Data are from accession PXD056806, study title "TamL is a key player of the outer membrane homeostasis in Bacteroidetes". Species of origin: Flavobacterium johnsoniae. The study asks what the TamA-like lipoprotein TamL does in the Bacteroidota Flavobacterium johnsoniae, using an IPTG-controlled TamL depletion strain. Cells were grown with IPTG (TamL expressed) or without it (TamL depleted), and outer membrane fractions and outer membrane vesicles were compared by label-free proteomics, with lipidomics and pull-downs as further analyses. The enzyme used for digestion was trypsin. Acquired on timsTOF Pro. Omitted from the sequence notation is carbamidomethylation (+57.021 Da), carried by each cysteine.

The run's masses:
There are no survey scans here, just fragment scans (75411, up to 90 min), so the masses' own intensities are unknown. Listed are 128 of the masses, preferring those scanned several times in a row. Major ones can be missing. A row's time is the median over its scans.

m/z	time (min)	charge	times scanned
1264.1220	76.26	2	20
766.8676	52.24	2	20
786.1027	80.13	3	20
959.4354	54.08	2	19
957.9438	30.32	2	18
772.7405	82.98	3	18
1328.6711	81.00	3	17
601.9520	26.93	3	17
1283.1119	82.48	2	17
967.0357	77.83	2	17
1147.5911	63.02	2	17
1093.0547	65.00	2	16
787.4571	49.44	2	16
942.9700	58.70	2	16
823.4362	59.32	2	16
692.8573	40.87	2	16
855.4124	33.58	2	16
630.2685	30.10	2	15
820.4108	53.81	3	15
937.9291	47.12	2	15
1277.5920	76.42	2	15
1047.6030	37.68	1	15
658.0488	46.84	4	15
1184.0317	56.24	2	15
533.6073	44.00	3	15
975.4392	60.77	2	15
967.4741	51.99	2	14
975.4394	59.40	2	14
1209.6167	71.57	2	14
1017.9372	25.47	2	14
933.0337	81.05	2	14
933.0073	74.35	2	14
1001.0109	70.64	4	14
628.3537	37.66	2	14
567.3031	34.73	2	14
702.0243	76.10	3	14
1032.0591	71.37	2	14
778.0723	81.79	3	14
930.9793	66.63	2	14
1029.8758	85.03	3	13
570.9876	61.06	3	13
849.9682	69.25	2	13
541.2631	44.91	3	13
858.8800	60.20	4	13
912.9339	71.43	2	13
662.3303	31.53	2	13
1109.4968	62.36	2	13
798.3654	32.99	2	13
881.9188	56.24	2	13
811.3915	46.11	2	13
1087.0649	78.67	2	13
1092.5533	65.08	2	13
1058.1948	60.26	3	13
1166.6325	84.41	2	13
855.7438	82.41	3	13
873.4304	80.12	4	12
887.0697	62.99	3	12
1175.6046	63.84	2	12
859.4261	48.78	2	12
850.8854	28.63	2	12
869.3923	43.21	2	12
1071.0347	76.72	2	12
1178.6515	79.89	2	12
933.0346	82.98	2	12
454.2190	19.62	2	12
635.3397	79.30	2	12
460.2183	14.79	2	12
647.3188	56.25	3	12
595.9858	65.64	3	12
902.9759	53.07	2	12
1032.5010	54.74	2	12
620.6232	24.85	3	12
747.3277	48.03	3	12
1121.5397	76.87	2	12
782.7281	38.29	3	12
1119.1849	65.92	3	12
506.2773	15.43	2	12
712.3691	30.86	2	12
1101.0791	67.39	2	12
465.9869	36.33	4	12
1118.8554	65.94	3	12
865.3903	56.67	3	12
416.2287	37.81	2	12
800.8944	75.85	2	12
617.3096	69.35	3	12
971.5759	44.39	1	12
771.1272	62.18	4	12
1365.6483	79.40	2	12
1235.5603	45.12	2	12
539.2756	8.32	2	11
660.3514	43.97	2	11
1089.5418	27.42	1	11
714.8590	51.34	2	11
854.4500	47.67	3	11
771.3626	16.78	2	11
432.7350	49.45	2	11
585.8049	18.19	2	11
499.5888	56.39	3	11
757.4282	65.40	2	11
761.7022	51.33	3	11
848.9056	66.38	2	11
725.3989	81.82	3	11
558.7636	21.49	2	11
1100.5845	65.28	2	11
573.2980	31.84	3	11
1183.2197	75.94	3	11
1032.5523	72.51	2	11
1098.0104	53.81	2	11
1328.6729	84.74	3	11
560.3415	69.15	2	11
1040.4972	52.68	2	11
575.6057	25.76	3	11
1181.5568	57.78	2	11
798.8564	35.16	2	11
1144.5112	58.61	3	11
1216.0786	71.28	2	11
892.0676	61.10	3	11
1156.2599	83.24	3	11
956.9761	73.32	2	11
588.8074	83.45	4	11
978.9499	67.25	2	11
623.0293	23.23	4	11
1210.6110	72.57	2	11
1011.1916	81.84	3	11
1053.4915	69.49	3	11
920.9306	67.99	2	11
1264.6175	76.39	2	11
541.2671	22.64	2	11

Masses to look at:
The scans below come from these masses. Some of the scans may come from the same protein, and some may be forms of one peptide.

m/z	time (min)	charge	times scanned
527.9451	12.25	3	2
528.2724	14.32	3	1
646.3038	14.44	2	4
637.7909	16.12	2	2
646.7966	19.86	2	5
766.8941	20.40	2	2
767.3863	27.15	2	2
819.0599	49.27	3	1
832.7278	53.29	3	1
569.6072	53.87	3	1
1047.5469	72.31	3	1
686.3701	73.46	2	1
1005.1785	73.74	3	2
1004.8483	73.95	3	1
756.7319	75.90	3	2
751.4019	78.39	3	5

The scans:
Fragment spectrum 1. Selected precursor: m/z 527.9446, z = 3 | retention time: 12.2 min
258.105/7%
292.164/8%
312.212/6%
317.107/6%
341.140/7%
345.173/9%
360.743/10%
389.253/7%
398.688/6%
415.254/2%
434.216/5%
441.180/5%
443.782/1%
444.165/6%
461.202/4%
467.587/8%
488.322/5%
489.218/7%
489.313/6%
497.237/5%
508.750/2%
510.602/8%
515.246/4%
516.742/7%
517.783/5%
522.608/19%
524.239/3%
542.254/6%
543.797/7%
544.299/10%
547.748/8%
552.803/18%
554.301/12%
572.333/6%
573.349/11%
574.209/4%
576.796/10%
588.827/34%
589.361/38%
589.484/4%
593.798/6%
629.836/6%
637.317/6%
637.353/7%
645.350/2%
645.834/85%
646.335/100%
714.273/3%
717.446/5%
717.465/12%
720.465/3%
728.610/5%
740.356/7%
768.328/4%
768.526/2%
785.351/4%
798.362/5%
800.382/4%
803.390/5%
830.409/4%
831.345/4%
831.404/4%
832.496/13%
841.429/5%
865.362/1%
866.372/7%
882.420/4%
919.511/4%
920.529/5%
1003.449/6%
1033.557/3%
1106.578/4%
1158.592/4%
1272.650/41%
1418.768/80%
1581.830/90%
Peak assignments:
- 389.253: y3
- 488.322: y4
- 589.361: y5
- 717.465: y6
- 832.496: y7
- 919.511: y8
- 1033.557: y9
- 552.803: y10^2
- 645.834: y12^2
- 1418.768: y13
- 292.164: b2
- 865.362: b8
- 497.237: b9^2
- 572.333: y5-NH3
- 543.797: y10-H2O^2
- 544.299: y10-NH3^2
- 1158.592: y11-NH3
- 1272.650: y12-H2O
- 637.317: y12-NH3^2
- 461.202: b4-NH3
- 1581.830: prec
- 317.107: internal NSD
- 345.173: internal DKT
- 415.254: internal TVTI
- 646.335: y12^2+i
Peptide: YKDAANSDKTVTIR (confidence 0.99)

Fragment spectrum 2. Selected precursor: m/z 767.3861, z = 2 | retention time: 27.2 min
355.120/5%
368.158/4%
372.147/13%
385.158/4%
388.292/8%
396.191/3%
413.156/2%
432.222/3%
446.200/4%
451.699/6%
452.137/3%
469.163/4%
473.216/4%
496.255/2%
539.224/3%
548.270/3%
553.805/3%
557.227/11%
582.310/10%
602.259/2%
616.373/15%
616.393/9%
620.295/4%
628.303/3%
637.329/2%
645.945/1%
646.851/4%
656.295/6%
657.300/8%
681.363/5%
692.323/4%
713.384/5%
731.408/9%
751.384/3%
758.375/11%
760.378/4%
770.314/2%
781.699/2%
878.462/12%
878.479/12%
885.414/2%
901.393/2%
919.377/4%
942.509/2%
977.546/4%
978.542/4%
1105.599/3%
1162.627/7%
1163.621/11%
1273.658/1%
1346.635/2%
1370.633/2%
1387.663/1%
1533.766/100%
Peak assignments:
- 388.292: y3
- 616.373: y6
- 731.408: y7
- 878.479: y8
- 977.546: y9
- 1105.599: y10
- 1162.627: y11
- 681.363: y13^2
- 372.147: b4
- 557.227: b6
- 656.295: b7
- 1387.663: b14
- 713.384: y7-H2O
- 1273.658: y12-NH3
- 637.329: y12-NH3^2
- 355.120: b4-NH3
- 539.224: b6-H2O
- 1370.633: b14-NH3
- 628.303: a7
- 758.375: prec-H2O^2
- 1533.766: prec
- 432.222: internal GQVF
- 978.542: y9+i
Peptide: N(+0.98)GAQGQVFDGGNKIK (confidence 0.95)

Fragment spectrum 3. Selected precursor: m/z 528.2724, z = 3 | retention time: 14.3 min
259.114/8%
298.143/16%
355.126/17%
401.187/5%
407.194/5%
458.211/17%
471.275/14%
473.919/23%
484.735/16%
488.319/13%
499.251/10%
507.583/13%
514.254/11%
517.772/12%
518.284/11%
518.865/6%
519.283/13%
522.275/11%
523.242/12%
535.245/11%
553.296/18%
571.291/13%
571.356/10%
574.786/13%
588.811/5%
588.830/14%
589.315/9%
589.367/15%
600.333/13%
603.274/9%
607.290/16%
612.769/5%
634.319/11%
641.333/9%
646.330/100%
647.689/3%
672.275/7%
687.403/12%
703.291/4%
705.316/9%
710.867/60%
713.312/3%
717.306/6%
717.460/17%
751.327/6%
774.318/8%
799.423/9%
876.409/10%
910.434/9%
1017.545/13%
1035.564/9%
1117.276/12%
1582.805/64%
Against scan 1, the neutral mass is about 0.98 Da heavier. Shared peaks include scan 1's y4, y5 and y6. Shifted by that mass, divided by the ion's charge: that scan's y10^2 to 553.296, y12^2 to 646.330.
Peak assignments:
- 488.319: y4
- 589.367: y5
- 717.460: y6
- 517.772: y9^2
- 553.296: y10^2
- 588.811: y11^2
- 646.330: y12^2
- 473.919: y13^3
- 407.194: b3
- 751.327: b7
- 571.356: y5-H2O
- 522.275: prec-H2O^3
- 1582.805: prec
Peptide: YKDAAN(+0.98)SDKTVTIR (confidence 0.95)

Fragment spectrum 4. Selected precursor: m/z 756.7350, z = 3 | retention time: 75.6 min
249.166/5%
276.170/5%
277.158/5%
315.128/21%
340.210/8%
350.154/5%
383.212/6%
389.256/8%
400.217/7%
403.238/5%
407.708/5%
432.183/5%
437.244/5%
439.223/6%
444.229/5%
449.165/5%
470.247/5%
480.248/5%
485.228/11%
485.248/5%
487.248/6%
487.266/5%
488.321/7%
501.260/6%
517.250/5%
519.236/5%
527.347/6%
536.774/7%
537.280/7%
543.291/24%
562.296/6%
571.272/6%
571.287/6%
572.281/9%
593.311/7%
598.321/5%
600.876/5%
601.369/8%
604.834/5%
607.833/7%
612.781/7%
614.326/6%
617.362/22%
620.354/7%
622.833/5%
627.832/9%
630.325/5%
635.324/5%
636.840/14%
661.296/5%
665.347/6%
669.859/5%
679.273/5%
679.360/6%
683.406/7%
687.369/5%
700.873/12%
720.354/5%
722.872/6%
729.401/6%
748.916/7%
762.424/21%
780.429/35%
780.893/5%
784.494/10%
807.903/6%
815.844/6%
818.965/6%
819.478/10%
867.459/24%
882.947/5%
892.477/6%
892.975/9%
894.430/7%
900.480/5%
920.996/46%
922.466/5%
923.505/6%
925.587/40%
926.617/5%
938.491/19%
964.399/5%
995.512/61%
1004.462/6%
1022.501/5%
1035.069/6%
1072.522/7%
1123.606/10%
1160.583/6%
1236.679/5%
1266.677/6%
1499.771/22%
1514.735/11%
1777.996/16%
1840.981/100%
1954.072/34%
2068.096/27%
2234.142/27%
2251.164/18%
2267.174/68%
Peak assignments:
- 925.587: y9
- 527.347: y10^2
- 600.876: y11^2
- 762.424: y13^2
- 818.965: y14^2
- 892.477: y15^2
- 1840.981: y16
- 920.996: y16^2
- 1954.072: y17
- 2068.096: y18
- 315.128: b3
- 485.228: b5
- 892.975: y15^2+i
Peptide: EANIGM(+15.99)LCYFKPSAGLVILR (confidence 0.90)
Looks chimeric with: VKVGDAAQMTASLGASYEVLTR, 3+, precursor 756.39. Ions: y4 488.321, y5 617.362, y6 780.429, y7 867.459, y8 938.491, y9 995.512

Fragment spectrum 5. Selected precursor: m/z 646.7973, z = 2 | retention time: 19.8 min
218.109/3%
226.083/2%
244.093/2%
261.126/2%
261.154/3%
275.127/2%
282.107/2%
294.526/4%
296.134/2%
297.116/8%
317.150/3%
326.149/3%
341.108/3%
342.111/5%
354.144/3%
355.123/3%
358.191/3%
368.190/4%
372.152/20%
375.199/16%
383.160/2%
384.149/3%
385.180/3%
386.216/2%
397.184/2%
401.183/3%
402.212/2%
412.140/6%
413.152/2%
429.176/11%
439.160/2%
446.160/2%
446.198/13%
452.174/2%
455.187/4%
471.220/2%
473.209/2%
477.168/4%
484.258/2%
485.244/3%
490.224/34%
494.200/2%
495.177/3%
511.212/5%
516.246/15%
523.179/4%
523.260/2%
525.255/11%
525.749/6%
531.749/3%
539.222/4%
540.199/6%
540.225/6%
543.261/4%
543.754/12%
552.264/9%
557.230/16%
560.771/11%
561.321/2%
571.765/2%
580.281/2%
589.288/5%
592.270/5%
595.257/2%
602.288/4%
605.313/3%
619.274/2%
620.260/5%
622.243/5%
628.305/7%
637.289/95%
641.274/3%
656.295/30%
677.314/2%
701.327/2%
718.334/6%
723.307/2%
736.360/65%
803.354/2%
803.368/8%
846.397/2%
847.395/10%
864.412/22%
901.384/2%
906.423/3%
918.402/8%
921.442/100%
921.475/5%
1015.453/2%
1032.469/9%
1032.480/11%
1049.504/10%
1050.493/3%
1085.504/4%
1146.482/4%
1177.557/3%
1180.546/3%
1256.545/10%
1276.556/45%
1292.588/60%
Relative to scan 2, the neutral mass is about 241.18 Da lighter. Shared peaks include scan 2's b4, b6 and b7. Moved by the same mass: that scan's b14 to 1146.482 (b12 here), y6 to 375.199 (y4 here), y7 to 490.224 (y5 here), y8 to 637.289 (y6 here), y9 to 736.360 (y7 here).
Peak assignments:
- 261.154: y2
- 375.199: y4
- 490.224: y5
- 637.289: y6
- 736.360: y7
- 864.412: y8
- 921.442: y9
- 1049.504: y10
- 525.255: y10^2
- 560.771: y11^2
- 1177.557: y12
- 589.288: y12^2
- 244.093: b3
- 372.152: b4
- 429.176: b5
- 557.230: b6
- 656.295: b7
- 803.368: b8
- 918.402: b9
- 1146.482: b12
- 619.274: y6-H2O
- 620.260: y6-NH3
- 846.397: y8-H2O
- 847.395: y8-NH3
- 1032.469: y10-NH3
- 516.246: y10-H2O^2
- 552.264: y11-NH3^2
- 580.281: y12-H2O^2
- 226.083: b3-H2O
- 354.144: b4-H2O
- 355.123: b4-NH3
- 412.140: b5-NH3
- 539.222: b6-H2O
- 540.199: b6-NH3
- 628.305: a7
- 1292.588: prec
- 385.180: internal AQGQ
Peptide: N(+0.98)GAQGQVFDGGNK (confidence 0.99)

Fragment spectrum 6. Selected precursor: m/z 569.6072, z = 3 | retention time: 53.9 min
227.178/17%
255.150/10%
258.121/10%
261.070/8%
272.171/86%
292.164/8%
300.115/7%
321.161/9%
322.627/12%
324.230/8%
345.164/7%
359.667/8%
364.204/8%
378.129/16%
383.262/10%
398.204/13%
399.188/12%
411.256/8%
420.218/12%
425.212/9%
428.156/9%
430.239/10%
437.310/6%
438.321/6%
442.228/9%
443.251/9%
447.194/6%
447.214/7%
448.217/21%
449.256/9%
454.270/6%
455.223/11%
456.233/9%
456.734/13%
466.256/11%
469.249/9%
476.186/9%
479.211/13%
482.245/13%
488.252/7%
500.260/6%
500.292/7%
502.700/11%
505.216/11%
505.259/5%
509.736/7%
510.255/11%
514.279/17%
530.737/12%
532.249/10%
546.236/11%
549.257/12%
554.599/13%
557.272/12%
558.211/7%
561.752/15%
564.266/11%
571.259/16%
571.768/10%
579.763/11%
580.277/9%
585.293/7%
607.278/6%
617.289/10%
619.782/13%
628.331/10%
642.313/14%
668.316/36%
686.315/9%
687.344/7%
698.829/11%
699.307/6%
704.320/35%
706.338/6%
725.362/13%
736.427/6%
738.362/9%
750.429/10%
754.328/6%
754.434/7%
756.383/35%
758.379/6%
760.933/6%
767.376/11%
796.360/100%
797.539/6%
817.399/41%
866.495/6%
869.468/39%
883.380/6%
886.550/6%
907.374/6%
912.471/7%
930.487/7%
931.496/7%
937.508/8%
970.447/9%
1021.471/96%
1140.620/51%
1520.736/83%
Peak assignments:
- 469.249: y3
- 699.307: y5
- 796.360: y6
- 1021.471: y8
- 579.763: y9^2
- 725.362: y11^2
- 1520.736: y12
- 258.121: b2
- 456.233: b7^2
- 619.782: b10^2
- 571.259: y9-NH3^2
- 532.249: b4-NH3
- 378.129: internal DDF
- 500.260: internal AYKH
Peptide: WAYKHPQPDDFFR (confidence 0.99)

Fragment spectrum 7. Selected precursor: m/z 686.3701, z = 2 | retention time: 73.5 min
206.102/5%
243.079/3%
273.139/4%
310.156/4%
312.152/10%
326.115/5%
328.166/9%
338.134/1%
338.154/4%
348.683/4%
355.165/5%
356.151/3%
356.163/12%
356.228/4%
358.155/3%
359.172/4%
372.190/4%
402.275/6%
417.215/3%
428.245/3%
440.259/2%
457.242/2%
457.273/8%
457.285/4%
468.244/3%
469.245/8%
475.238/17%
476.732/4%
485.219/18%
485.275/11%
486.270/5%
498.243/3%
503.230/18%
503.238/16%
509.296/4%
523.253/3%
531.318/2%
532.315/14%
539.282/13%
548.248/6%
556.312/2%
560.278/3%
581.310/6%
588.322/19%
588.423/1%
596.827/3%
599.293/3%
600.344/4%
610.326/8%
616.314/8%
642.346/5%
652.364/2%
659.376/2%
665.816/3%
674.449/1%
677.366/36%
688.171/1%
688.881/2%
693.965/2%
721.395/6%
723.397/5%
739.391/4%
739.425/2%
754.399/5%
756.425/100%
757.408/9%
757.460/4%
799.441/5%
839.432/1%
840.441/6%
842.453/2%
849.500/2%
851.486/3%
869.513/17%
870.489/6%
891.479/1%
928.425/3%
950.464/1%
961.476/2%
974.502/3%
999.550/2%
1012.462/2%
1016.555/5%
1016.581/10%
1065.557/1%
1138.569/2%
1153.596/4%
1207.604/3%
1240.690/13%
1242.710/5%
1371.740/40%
Peak assignments:
- 402.275: y4
- 531.318: y5
- 659.376: y6
- 756.425: y7
- 869.513: y8
- 1016.581: y9
- 1240.690: y11
- 243.079: b2
- 356.163: b3
- 503.230: b4
- 616.314: b5
- 642.346: y6-NH3
- 739.391: y7-NH3
- 851.486: y8-H2O
- 999.550: y9-NH3
- 338.154: b3-H2O
- 485.219: b4-H2O
- 599.293: b5-NH3
- 1065.557: b9-H2O
- 1207.604: b11-H2O
- 328.166: a3
- 475.238: a4
- 588.322: a5
- 677.366: prec-H2O^2
- 1371.740: prec
- 372.190: internal Q(-17.03)IF
- 468.244: internal LPQE
- 485.275: internal Q(-17.03)IFL
- 486.270: internal FLPQ
- 539.282: internal PQELA
Peptide: MQ(-17.03)IFLPQELAAK (confidence 0.70)

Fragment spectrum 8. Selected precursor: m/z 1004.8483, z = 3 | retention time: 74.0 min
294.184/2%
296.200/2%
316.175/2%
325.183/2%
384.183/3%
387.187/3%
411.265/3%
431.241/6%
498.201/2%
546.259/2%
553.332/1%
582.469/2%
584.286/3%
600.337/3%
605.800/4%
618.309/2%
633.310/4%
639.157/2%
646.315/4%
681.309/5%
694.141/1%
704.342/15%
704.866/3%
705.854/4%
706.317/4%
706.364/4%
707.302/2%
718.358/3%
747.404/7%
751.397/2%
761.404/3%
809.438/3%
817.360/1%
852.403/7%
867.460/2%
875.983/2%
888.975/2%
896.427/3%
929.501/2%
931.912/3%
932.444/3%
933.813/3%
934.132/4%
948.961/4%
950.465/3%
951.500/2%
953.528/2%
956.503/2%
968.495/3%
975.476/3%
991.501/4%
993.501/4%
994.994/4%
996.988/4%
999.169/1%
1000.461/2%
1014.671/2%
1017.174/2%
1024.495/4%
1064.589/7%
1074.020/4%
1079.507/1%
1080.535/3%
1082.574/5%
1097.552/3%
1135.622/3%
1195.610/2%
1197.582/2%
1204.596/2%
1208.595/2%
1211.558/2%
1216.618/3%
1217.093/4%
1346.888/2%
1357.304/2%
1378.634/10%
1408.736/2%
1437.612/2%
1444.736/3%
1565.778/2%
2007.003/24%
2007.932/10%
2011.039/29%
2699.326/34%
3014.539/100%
Peak assignments:
- 294.184: y2
- 431.241: y3
- 546.259: y4
- 704.342: y6
- 950.465: y8
- 1079.507: y9
- 1378.634: y12
- 1024.495: y19^2
- 2699.326: y25
- 411.265: b4
- 1064.589: b10
- 1135.622: b11
- 1408.736: b14
- 704.866: b14^2
- 761.404: b15^2
- 932.444: y8-H2O
- 681.309: y12-NH3^2
- 296.200: b3-H2O
- 809.438: b16-NH3^2
- 999.169: prec-NH3^3
- 387.187: internal SGEL
Peptide: LTVPGNHFVVASGELINGQEVFSADHFK (confidence 0.99)

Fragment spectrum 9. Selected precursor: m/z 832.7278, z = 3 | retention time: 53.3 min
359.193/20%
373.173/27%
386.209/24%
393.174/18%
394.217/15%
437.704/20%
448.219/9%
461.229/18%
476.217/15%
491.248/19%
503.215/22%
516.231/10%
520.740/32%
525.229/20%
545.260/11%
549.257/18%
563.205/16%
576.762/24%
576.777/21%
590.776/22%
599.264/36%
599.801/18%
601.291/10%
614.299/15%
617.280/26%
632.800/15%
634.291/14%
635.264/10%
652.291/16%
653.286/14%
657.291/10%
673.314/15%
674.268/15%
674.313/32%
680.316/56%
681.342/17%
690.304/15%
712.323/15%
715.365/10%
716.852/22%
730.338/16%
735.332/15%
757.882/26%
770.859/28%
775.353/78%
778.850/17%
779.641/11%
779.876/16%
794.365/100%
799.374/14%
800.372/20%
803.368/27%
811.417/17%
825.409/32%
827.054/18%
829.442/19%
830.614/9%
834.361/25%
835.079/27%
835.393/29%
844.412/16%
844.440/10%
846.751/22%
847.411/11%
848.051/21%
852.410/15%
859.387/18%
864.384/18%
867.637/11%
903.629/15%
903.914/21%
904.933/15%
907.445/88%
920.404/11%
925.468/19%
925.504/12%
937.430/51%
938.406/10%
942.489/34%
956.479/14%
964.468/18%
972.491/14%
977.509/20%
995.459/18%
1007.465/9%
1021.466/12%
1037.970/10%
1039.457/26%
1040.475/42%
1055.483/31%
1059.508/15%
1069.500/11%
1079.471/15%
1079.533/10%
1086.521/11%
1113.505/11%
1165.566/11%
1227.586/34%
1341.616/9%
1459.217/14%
Peak assignments:
- 359.193: y3
- 674.313: y6
- 775.353: y7
- 938.406: y8
- 1039.457: y9
- 576.777: y10^2
- 386.209: b4
- 601.291: b6
- 730.338: b7
- 942.489: b9
- 657.291: y6-NH3
- 920.404: y8-H2O
- 1021.466: y9-H2O
- 632.800: y11-NH3^2
- 690.304: y12-NH3^2
- 712.323: b7-H2O
- 825.409: b8-H2O
- 925.468: b9-NH3
- 827.054: prec-NH3^3
- 373.173: internal VGTD
Peptide: LNGTTNEIVGTDEITYTNNSPDK (confidence 0.90)

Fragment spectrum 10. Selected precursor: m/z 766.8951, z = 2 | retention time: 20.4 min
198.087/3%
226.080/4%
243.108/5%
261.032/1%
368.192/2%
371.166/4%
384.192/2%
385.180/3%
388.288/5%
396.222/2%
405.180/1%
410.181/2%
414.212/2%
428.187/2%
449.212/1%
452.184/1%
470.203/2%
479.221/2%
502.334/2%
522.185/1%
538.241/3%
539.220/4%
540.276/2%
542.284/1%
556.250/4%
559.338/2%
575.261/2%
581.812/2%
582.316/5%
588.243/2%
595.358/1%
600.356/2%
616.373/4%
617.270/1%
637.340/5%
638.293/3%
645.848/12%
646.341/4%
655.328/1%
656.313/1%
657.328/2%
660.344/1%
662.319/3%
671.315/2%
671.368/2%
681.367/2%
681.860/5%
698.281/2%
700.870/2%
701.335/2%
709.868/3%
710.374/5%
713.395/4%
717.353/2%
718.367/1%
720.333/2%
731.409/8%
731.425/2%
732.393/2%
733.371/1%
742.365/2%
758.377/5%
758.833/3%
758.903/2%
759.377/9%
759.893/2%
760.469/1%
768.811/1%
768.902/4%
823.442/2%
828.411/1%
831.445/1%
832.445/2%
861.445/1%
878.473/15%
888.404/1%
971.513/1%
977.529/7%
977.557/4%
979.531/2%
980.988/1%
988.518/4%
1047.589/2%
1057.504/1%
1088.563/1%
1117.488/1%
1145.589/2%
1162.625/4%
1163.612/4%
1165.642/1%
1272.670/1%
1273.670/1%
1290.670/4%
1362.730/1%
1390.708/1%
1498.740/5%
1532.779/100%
Against scan 2, this peptide measures about 0.98 Da lighter. Recurring here: that scan's y3, y6, y7, y8, y9, y11 and y13^2. Moved by the same mass: scan 2's b4 to 371.166, b6 to 556.250, b7 to 655.328.
Peak assignments:
- 388.288: y3
- 502.334: y4
- 616.373: y6
- 731.409: y7
- 878.473: y8
- 977.529: y9
- 1162.625: y11
- 581.812: y11^2
- 1290.670: y12
- 645.848: y12^2
- 681.367: y13^2
- 709.868: y14^2
- 243.108: b3
- 371.166: b4
- 428.187: b5
- 556.250: b6
- 655.328: b7
- 713.395: y7-H2O
- 861.445: y8-NH3
- 1088.563: y10-NH3
- 1145.589: y11-NH3
- 1272.670: y12-H2O
- 1273.670: y12-NH3
- 637.340: y12-NH3^2
- 700.870: y14-H2O^2
- 226.080: b3-NH3
- 410.181: b5-H2O
- 538.241: b6-H2O
- 539.220: b6-NH3
- 638.293: b7-NH3
- 758.377: prec-NH3^2
- 1532.779: prec
- 385.180: internal AQGQ
- 710.374: y14^2+i
Peptide: NGAQGQVFDGGNKIK (confidence 0.99)

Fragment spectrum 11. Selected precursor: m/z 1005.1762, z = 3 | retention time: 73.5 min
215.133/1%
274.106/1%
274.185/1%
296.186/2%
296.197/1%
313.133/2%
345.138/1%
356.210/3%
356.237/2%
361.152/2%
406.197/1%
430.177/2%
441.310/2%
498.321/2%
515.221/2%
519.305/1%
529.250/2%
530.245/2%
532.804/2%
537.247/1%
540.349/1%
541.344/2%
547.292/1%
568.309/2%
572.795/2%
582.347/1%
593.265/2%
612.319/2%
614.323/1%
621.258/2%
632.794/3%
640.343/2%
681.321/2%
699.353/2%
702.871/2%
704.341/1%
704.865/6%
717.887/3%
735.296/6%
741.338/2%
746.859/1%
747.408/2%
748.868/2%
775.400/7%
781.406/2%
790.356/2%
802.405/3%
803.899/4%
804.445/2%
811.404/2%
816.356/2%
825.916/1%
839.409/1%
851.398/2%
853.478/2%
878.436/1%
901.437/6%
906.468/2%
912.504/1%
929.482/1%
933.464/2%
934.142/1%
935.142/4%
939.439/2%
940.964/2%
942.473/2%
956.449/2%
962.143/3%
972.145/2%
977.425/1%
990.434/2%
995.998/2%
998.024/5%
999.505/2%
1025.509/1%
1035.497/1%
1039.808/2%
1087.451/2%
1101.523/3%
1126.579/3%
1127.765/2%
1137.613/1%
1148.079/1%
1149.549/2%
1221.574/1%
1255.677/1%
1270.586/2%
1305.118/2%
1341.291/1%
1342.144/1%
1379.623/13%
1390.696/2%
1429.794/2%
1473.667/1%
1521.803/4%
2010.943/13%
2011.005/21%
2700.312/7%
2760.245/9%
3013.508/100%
Against scan 8, this peptide measures about 0.98 Da heavier. Shared peaks include that scan's b14^2 and y6. Moved by the same mass: scan 8's y12 to 1379.623, y25 to 2700.312.
Peak assignments:
- 704.341: y6
- 851.398: y7
- 632.794: y11^2
- 1379.623: y12
- 746.859: y13^2
- 1148.079: y21^2
- 2700.312: y25
- 532.804: b10^2
- 568.309: b11^2
- 640.343: b13^2
- 704.865: b14^2
- 1521.803: b15
- 529.250: y4-NH3
- 933.464: y8-NH3
- 681.321: y12-H2O^2
- 1342.144: y25-NH3^2
- 296.197: b3-H2O
- 1390.696: b14-H2O
- 999.505: prec-NH3^3
- 3013.508: prec
Peptide: LTVPGNHFVVASGELIN(+0.98)GQEVFSADHFK (confidence 0.80); LTVPGNHFVVASGELINGQ(+0.98)EVFSADHFK (confidence 0.05)
These differ only in where the modification sits.

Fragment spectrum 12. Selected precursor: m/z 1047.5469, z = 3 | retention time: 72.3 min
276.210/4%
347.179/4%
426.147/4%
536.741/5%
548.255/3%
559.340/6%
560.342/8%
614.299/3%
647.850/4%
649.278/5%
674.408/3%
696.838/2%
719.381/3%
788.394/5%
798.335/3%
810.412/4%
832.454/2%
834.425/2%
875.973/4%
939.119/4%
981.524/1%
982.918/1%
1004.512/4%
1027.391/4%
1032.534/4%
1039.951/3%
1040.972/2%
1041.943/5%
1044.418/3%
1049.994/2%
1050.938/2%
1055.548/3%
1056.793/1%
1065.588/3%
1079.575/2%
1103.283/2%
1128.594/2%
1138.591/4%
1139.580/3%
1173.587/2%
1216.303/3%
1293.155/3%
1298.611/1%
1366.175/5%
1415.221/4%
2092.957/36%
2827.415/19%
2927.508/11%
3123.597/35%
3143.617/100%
Peak assignments:
- 559.340: y4
- 696.838: y12^2
- 810.412: y14^2
- 2827.415: y26
- 719.381: b7
Peptide: LTVPGNHFVVASGELINGQEVFSADHFKK (confidence 0.60)

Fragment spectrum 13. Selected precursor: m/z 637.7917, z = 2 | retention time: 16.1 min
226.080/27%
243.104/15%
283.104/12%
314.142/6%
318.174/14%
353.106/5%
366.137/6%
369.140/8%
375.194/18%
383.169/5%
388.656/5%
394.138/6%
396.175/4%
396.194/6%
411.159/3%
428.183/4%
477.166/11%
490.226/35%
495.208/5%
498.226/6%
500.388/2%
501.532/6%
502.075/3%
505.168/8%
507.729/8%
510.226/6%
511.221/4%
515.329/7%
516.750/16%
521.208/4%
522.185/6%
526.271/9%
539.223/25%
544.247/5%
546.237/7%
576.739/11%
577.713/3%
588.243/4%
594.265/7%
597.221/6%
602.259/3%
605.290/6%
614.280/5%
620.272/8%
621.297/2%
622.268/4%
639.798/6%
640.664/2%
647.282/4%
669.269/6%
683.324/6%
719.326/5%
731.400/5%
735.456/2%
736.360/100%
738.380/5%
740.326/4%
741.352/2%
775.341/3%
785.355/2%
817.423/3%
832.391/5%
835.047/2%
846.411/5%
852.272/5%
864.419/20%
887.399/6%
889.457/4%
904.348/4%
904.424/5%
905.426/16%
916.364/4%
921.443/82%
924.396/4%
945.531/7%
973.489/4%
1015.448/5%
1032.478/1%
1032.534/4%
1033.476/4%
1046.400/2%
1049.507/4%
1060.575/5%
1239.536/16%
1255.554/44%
Peak assignments:
- 318.174: y3
- 375.194: y4
- 490.226: y5
- 736.360: y7
- 864.419: y8
- 921.443: y9
- 1032.478: y10
- 516.750: y10^2
- 243.104: b3
- 411.159: b5
- 539.223: b6
- 785.355: b8
- 719.326: y7-NH3
- 846.411: y8-H2O
- 904.424: y9-NH3
- 1015.448: y10-NH3
- 507.729: y10-H2O^2
- 226.080: b3-NH3
- 394.138: b5-NH3
- 521.208: b6-H2O
- 522.185: b6-NH3
- 620.272: b7-H2O
- 383.169: a5
- 511.221: a6
Peptide: NGAQ(-17.03)GQVFDGGNK (confidence 0.45); N(-17.03)GAQGQVFDGGNK (confidence 0.30)
These differ only in where the modification sits.

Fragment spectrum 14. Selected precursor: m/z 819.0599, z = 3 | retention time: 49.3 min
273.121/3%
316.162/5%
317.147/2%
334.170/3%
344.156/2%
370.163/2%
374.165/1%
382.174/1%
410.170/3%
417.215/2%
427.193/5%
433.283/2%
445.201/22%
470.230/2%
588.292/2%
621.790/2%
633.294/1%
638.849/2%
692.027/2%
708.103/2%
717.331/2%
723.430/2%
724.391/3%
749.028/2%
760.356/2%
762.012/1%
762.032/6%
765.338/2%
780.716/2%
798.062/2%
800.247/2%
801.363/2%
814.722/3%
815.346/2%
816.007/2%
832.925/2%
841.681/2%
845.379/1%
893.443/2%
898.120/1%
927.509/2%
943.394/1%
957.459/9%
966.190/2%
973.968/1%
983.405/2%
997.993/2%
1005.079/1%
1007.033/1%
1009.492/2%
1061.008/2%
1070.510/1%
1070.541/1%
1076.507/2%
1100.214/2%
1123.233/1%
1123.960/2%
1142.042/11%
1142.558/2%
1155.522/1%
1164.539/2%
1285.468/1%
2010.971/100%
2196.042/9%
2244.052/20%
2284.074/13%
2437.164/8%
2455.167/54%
Peak assignments:
- 893.443: y14^2
- 957.459: y16^2
- 2010.971: y17
- 2196.042: y19
- 1142.042: y20^2
- 317.147: b4
- 445.201: b5
- 1061.008: y18-H2O^2
- 427.193: b5-H2O
- 765.338: b14-NH3^2
- 2455.167: prec
- 273.121: internal SGQ
- 344.156: internal ASGQ
Peptide: TASGQPGAEYWQNRADYQITAK (confidence 0.90)

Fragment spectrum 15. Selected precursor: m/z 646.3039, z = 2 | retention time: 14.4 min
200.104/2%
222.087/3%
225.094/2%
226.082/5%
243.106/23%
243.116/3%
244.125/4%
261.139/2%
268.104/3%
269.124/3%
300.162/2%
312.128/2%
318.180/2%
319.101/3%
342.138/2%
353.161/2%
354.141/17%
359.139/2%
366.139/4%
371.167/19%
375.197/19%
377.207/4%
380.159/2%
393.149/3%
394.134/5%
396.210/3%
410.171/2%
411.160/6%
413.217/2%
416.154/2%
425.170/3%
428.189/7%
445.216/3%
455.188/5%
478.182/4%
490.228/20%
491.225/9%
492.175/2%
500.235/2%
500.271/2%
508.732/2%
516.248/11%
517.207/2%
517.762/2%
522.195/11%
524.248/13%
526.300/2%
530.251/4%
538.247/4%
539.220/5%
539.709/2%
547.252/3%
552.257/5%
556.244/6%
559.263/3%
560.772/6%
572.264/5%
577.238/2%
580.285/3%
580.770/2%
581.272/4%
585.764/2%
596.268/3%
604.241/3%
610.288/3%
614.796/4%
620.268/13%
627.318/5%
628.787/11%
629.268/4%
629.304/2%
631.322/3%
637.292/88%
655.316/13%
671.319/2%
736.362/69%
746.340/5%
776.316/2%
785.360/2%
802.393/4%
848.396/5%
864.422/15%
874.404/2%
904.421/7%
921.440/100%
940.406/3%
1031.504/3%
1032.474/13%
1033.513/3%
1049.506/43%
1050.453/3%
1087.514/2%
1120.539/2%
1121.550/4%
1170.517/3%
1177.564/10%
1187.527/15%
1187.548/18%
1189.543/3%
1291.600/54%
Compared with scan 5, the neutral mass is about 0.99 Da lighter. The peaks in common include scan 5's y5, y6, y7, y8, y9, y10, y11^2 and y12. Moved by the same mass: that scan's b3 to 243.106, b4 to 371.167, b5 to 428.189, b6 to 556.244, b7 to 655.316.
Peak assignments:
- 318.180: y3
- 375.197: y4
- 490.228: y5
- 637.292: y6
- 736.362: y7
- 864.422: y8
- 921.440: y9
- 1049.506: y10
- 1120.539: y11
- 560.772: y11^2
- 1177.564: y12
- 243.106: b3
- 371.167: b4
- 428.189: b5
- 556.244: b6
- 655.316: b7
- 802.393: b8
- 244.125: y2-NH3
- 620.268: y6-NH3
- 904.421: y9-NH3
- 1031.504: y10-H2O
- 1032.474: y10-NH3
- 516.248: y10-H2O^2
- 552.257: y11-NH3^2
- 580.285: y12-H2O^2
- 580.770: y12-NH3^2
- 225.094: b3-H2O
- 226.082: b3-NH3
- 353.161: b4-H2O
- 354.141: b4-NH3
- 410.171: b5-H2O
- 411.160: b5-NH3
- 538.247: b6-H2O
- 539.220: b6-NH3
- 785.360: b8-NH3
- 627.318: a7
- 1291.600: prec
- 200.104: internal AQ
- 413.217: internal QGQV
Peptide: NGAQGQVFDGGNK (confidence 0.99)

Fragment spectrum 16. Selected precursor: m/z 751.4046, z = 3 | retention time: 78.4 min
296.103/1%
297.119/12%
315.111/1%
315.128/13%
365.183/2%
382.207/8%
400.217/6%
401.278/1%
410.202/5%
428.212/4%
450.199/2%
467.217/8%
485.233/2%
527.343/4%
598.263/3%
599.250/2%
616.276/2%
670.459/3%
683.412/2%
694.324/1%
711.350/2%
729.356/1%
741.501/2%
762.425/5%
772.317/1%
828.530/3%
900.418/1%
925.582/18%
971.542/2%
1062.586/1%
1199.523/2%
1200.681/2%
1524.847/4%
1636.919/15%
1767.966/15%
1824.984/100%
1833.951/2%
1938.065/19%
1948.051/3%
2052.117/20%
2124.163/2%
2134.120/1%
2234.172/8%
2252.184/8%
Compared with scan 4, the neutral mass is about 15.99 Da lighter. Recurring here: that scan's b3, b5, y9, y10^2 and y13^2. Shifted by that mass: that scan's y16 to 1824.984, y17 to 1938.065, y18 to 2052.117.
Peak assignments:
- 670.459: y6
- 741.501: y7
- 828.530: y8
- 925.582: y9
- 527.343: y10^2
- 762.425: y13^2
- 1636.919: y14
- 1767.966: y15
- 1824.984: y16
- 1938.065: y17
- 2052.117: y18
- 315.128: b3
- 428.212: b4
- 485.233: b5
- 616.276: b6
- 729.356: b7
- 1199.523: b10
- 297.119: b3-H2O
- 410.202: b4-H2O
- 467.217: b5-H2O
- 598.263: b6-H2O
- 599.250: b6-NH3
- 711.350: b7-H2O
- 400.217: a4
- 2252.184: prec
Peptide: EANIGMLCYFKPSAGLVILR (confidence 0.99)

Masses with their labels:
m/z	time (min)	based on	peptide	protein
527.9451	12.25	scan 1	YKDAANSDKTVTIR	Aminopeptidase N-like protein peptidase family M1 (A5FEB2)
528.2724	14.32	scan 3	YKDAAN(+0.98)SDKTVTIR	Aminopeptidase N-like protein peptidase family M1 (A5FEB2)
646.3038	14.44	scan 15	NGAQGQVFDGGNK	Aminopeptidase N-like protein peptidase family M1 (A5FEB2)
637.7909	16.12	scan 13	NGAQ(-17.03)GQVFDGGNK (only a guess)	Aminopeptidase N-like protein peptidase family M1 (A5FEB2), if the peptide is right
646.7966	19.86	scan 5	N(+0.98)GAQGQVFDGGNK	Aminopeptidase N-like protein peptidase family M1 (A5FEB2)
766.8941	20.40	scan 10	NGAQGQVFDGGNKIK	Aminopeptidase N-like protein peptidase family M1 (A5FEB2)
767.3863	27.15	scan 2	N(+0.98)GAQGQVFDGGNKIK	Aminopeptidase N-like protein peptidase family M1 (A5FEB2)
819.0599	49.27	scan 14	TASGQPGAEYWQNRADYQITAK	Aminopeptidase N-like protein peptidase family M1 (A5FEB2)
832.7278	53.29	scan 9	LNGTTNEIVGTDEITYTNNSPDK	Aminopeptidase N-like protein peptidase family M1 (A5FEB2)
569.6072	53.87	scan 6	WAYKHPQPDDFFR	Aminopeptidase N-like protein peptidase family M1 (A5FEB2)
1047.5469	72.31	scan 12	LTVPGNHFVVASGELINGQEVFSADHFKK (uncertain)	Aminopeptidase N-like protein peptidase family M1 (A5FEB2), if the peptide is right
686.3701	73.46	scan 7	MQ(-17.03)IFLPQELAAK (uncertain)	Aminopeptidase N-like protein peptidase family M1 (A5FEB2), if the peptide is right
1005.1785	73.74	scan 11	LTVPGNHFVVASGELIN(+0.98)GQEVFSADHFK (site uncertain)	Aminopeptidase N-like protein peptidase family M1 (A5FEB2)
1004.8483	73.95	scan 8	LTVPGNHFVVASGELINGQEVFSADHFK	Aminopeptidase N-like protein peptidase family M1 (A5FEB2)
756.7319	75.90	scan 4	EANIGM(+15.99)LCYFKPSAGLVILR	Aminopeptidase N-like protein peptidase family M1 (A5FEB2)
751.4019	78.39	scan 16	EANIGMLCYFKPSAGLVILR	Aminopeptidase N-like protein peptidase family M1 (A5FEB2)

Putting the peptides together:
- Scans 1, 2, 3, 4, 5, 6, 8, 9, 10, 11, 14, 15 and 16: 8 peptides of Aminopeptidase N-like protein peptidase family M1 (Fjoh_3437, A5FEB2). These scans cover residues 58-102, 132-146, 255-282, 284-297, 497-516 and 536-548 of its 756 residues. Scans 7, 12 and 13 may belong here too.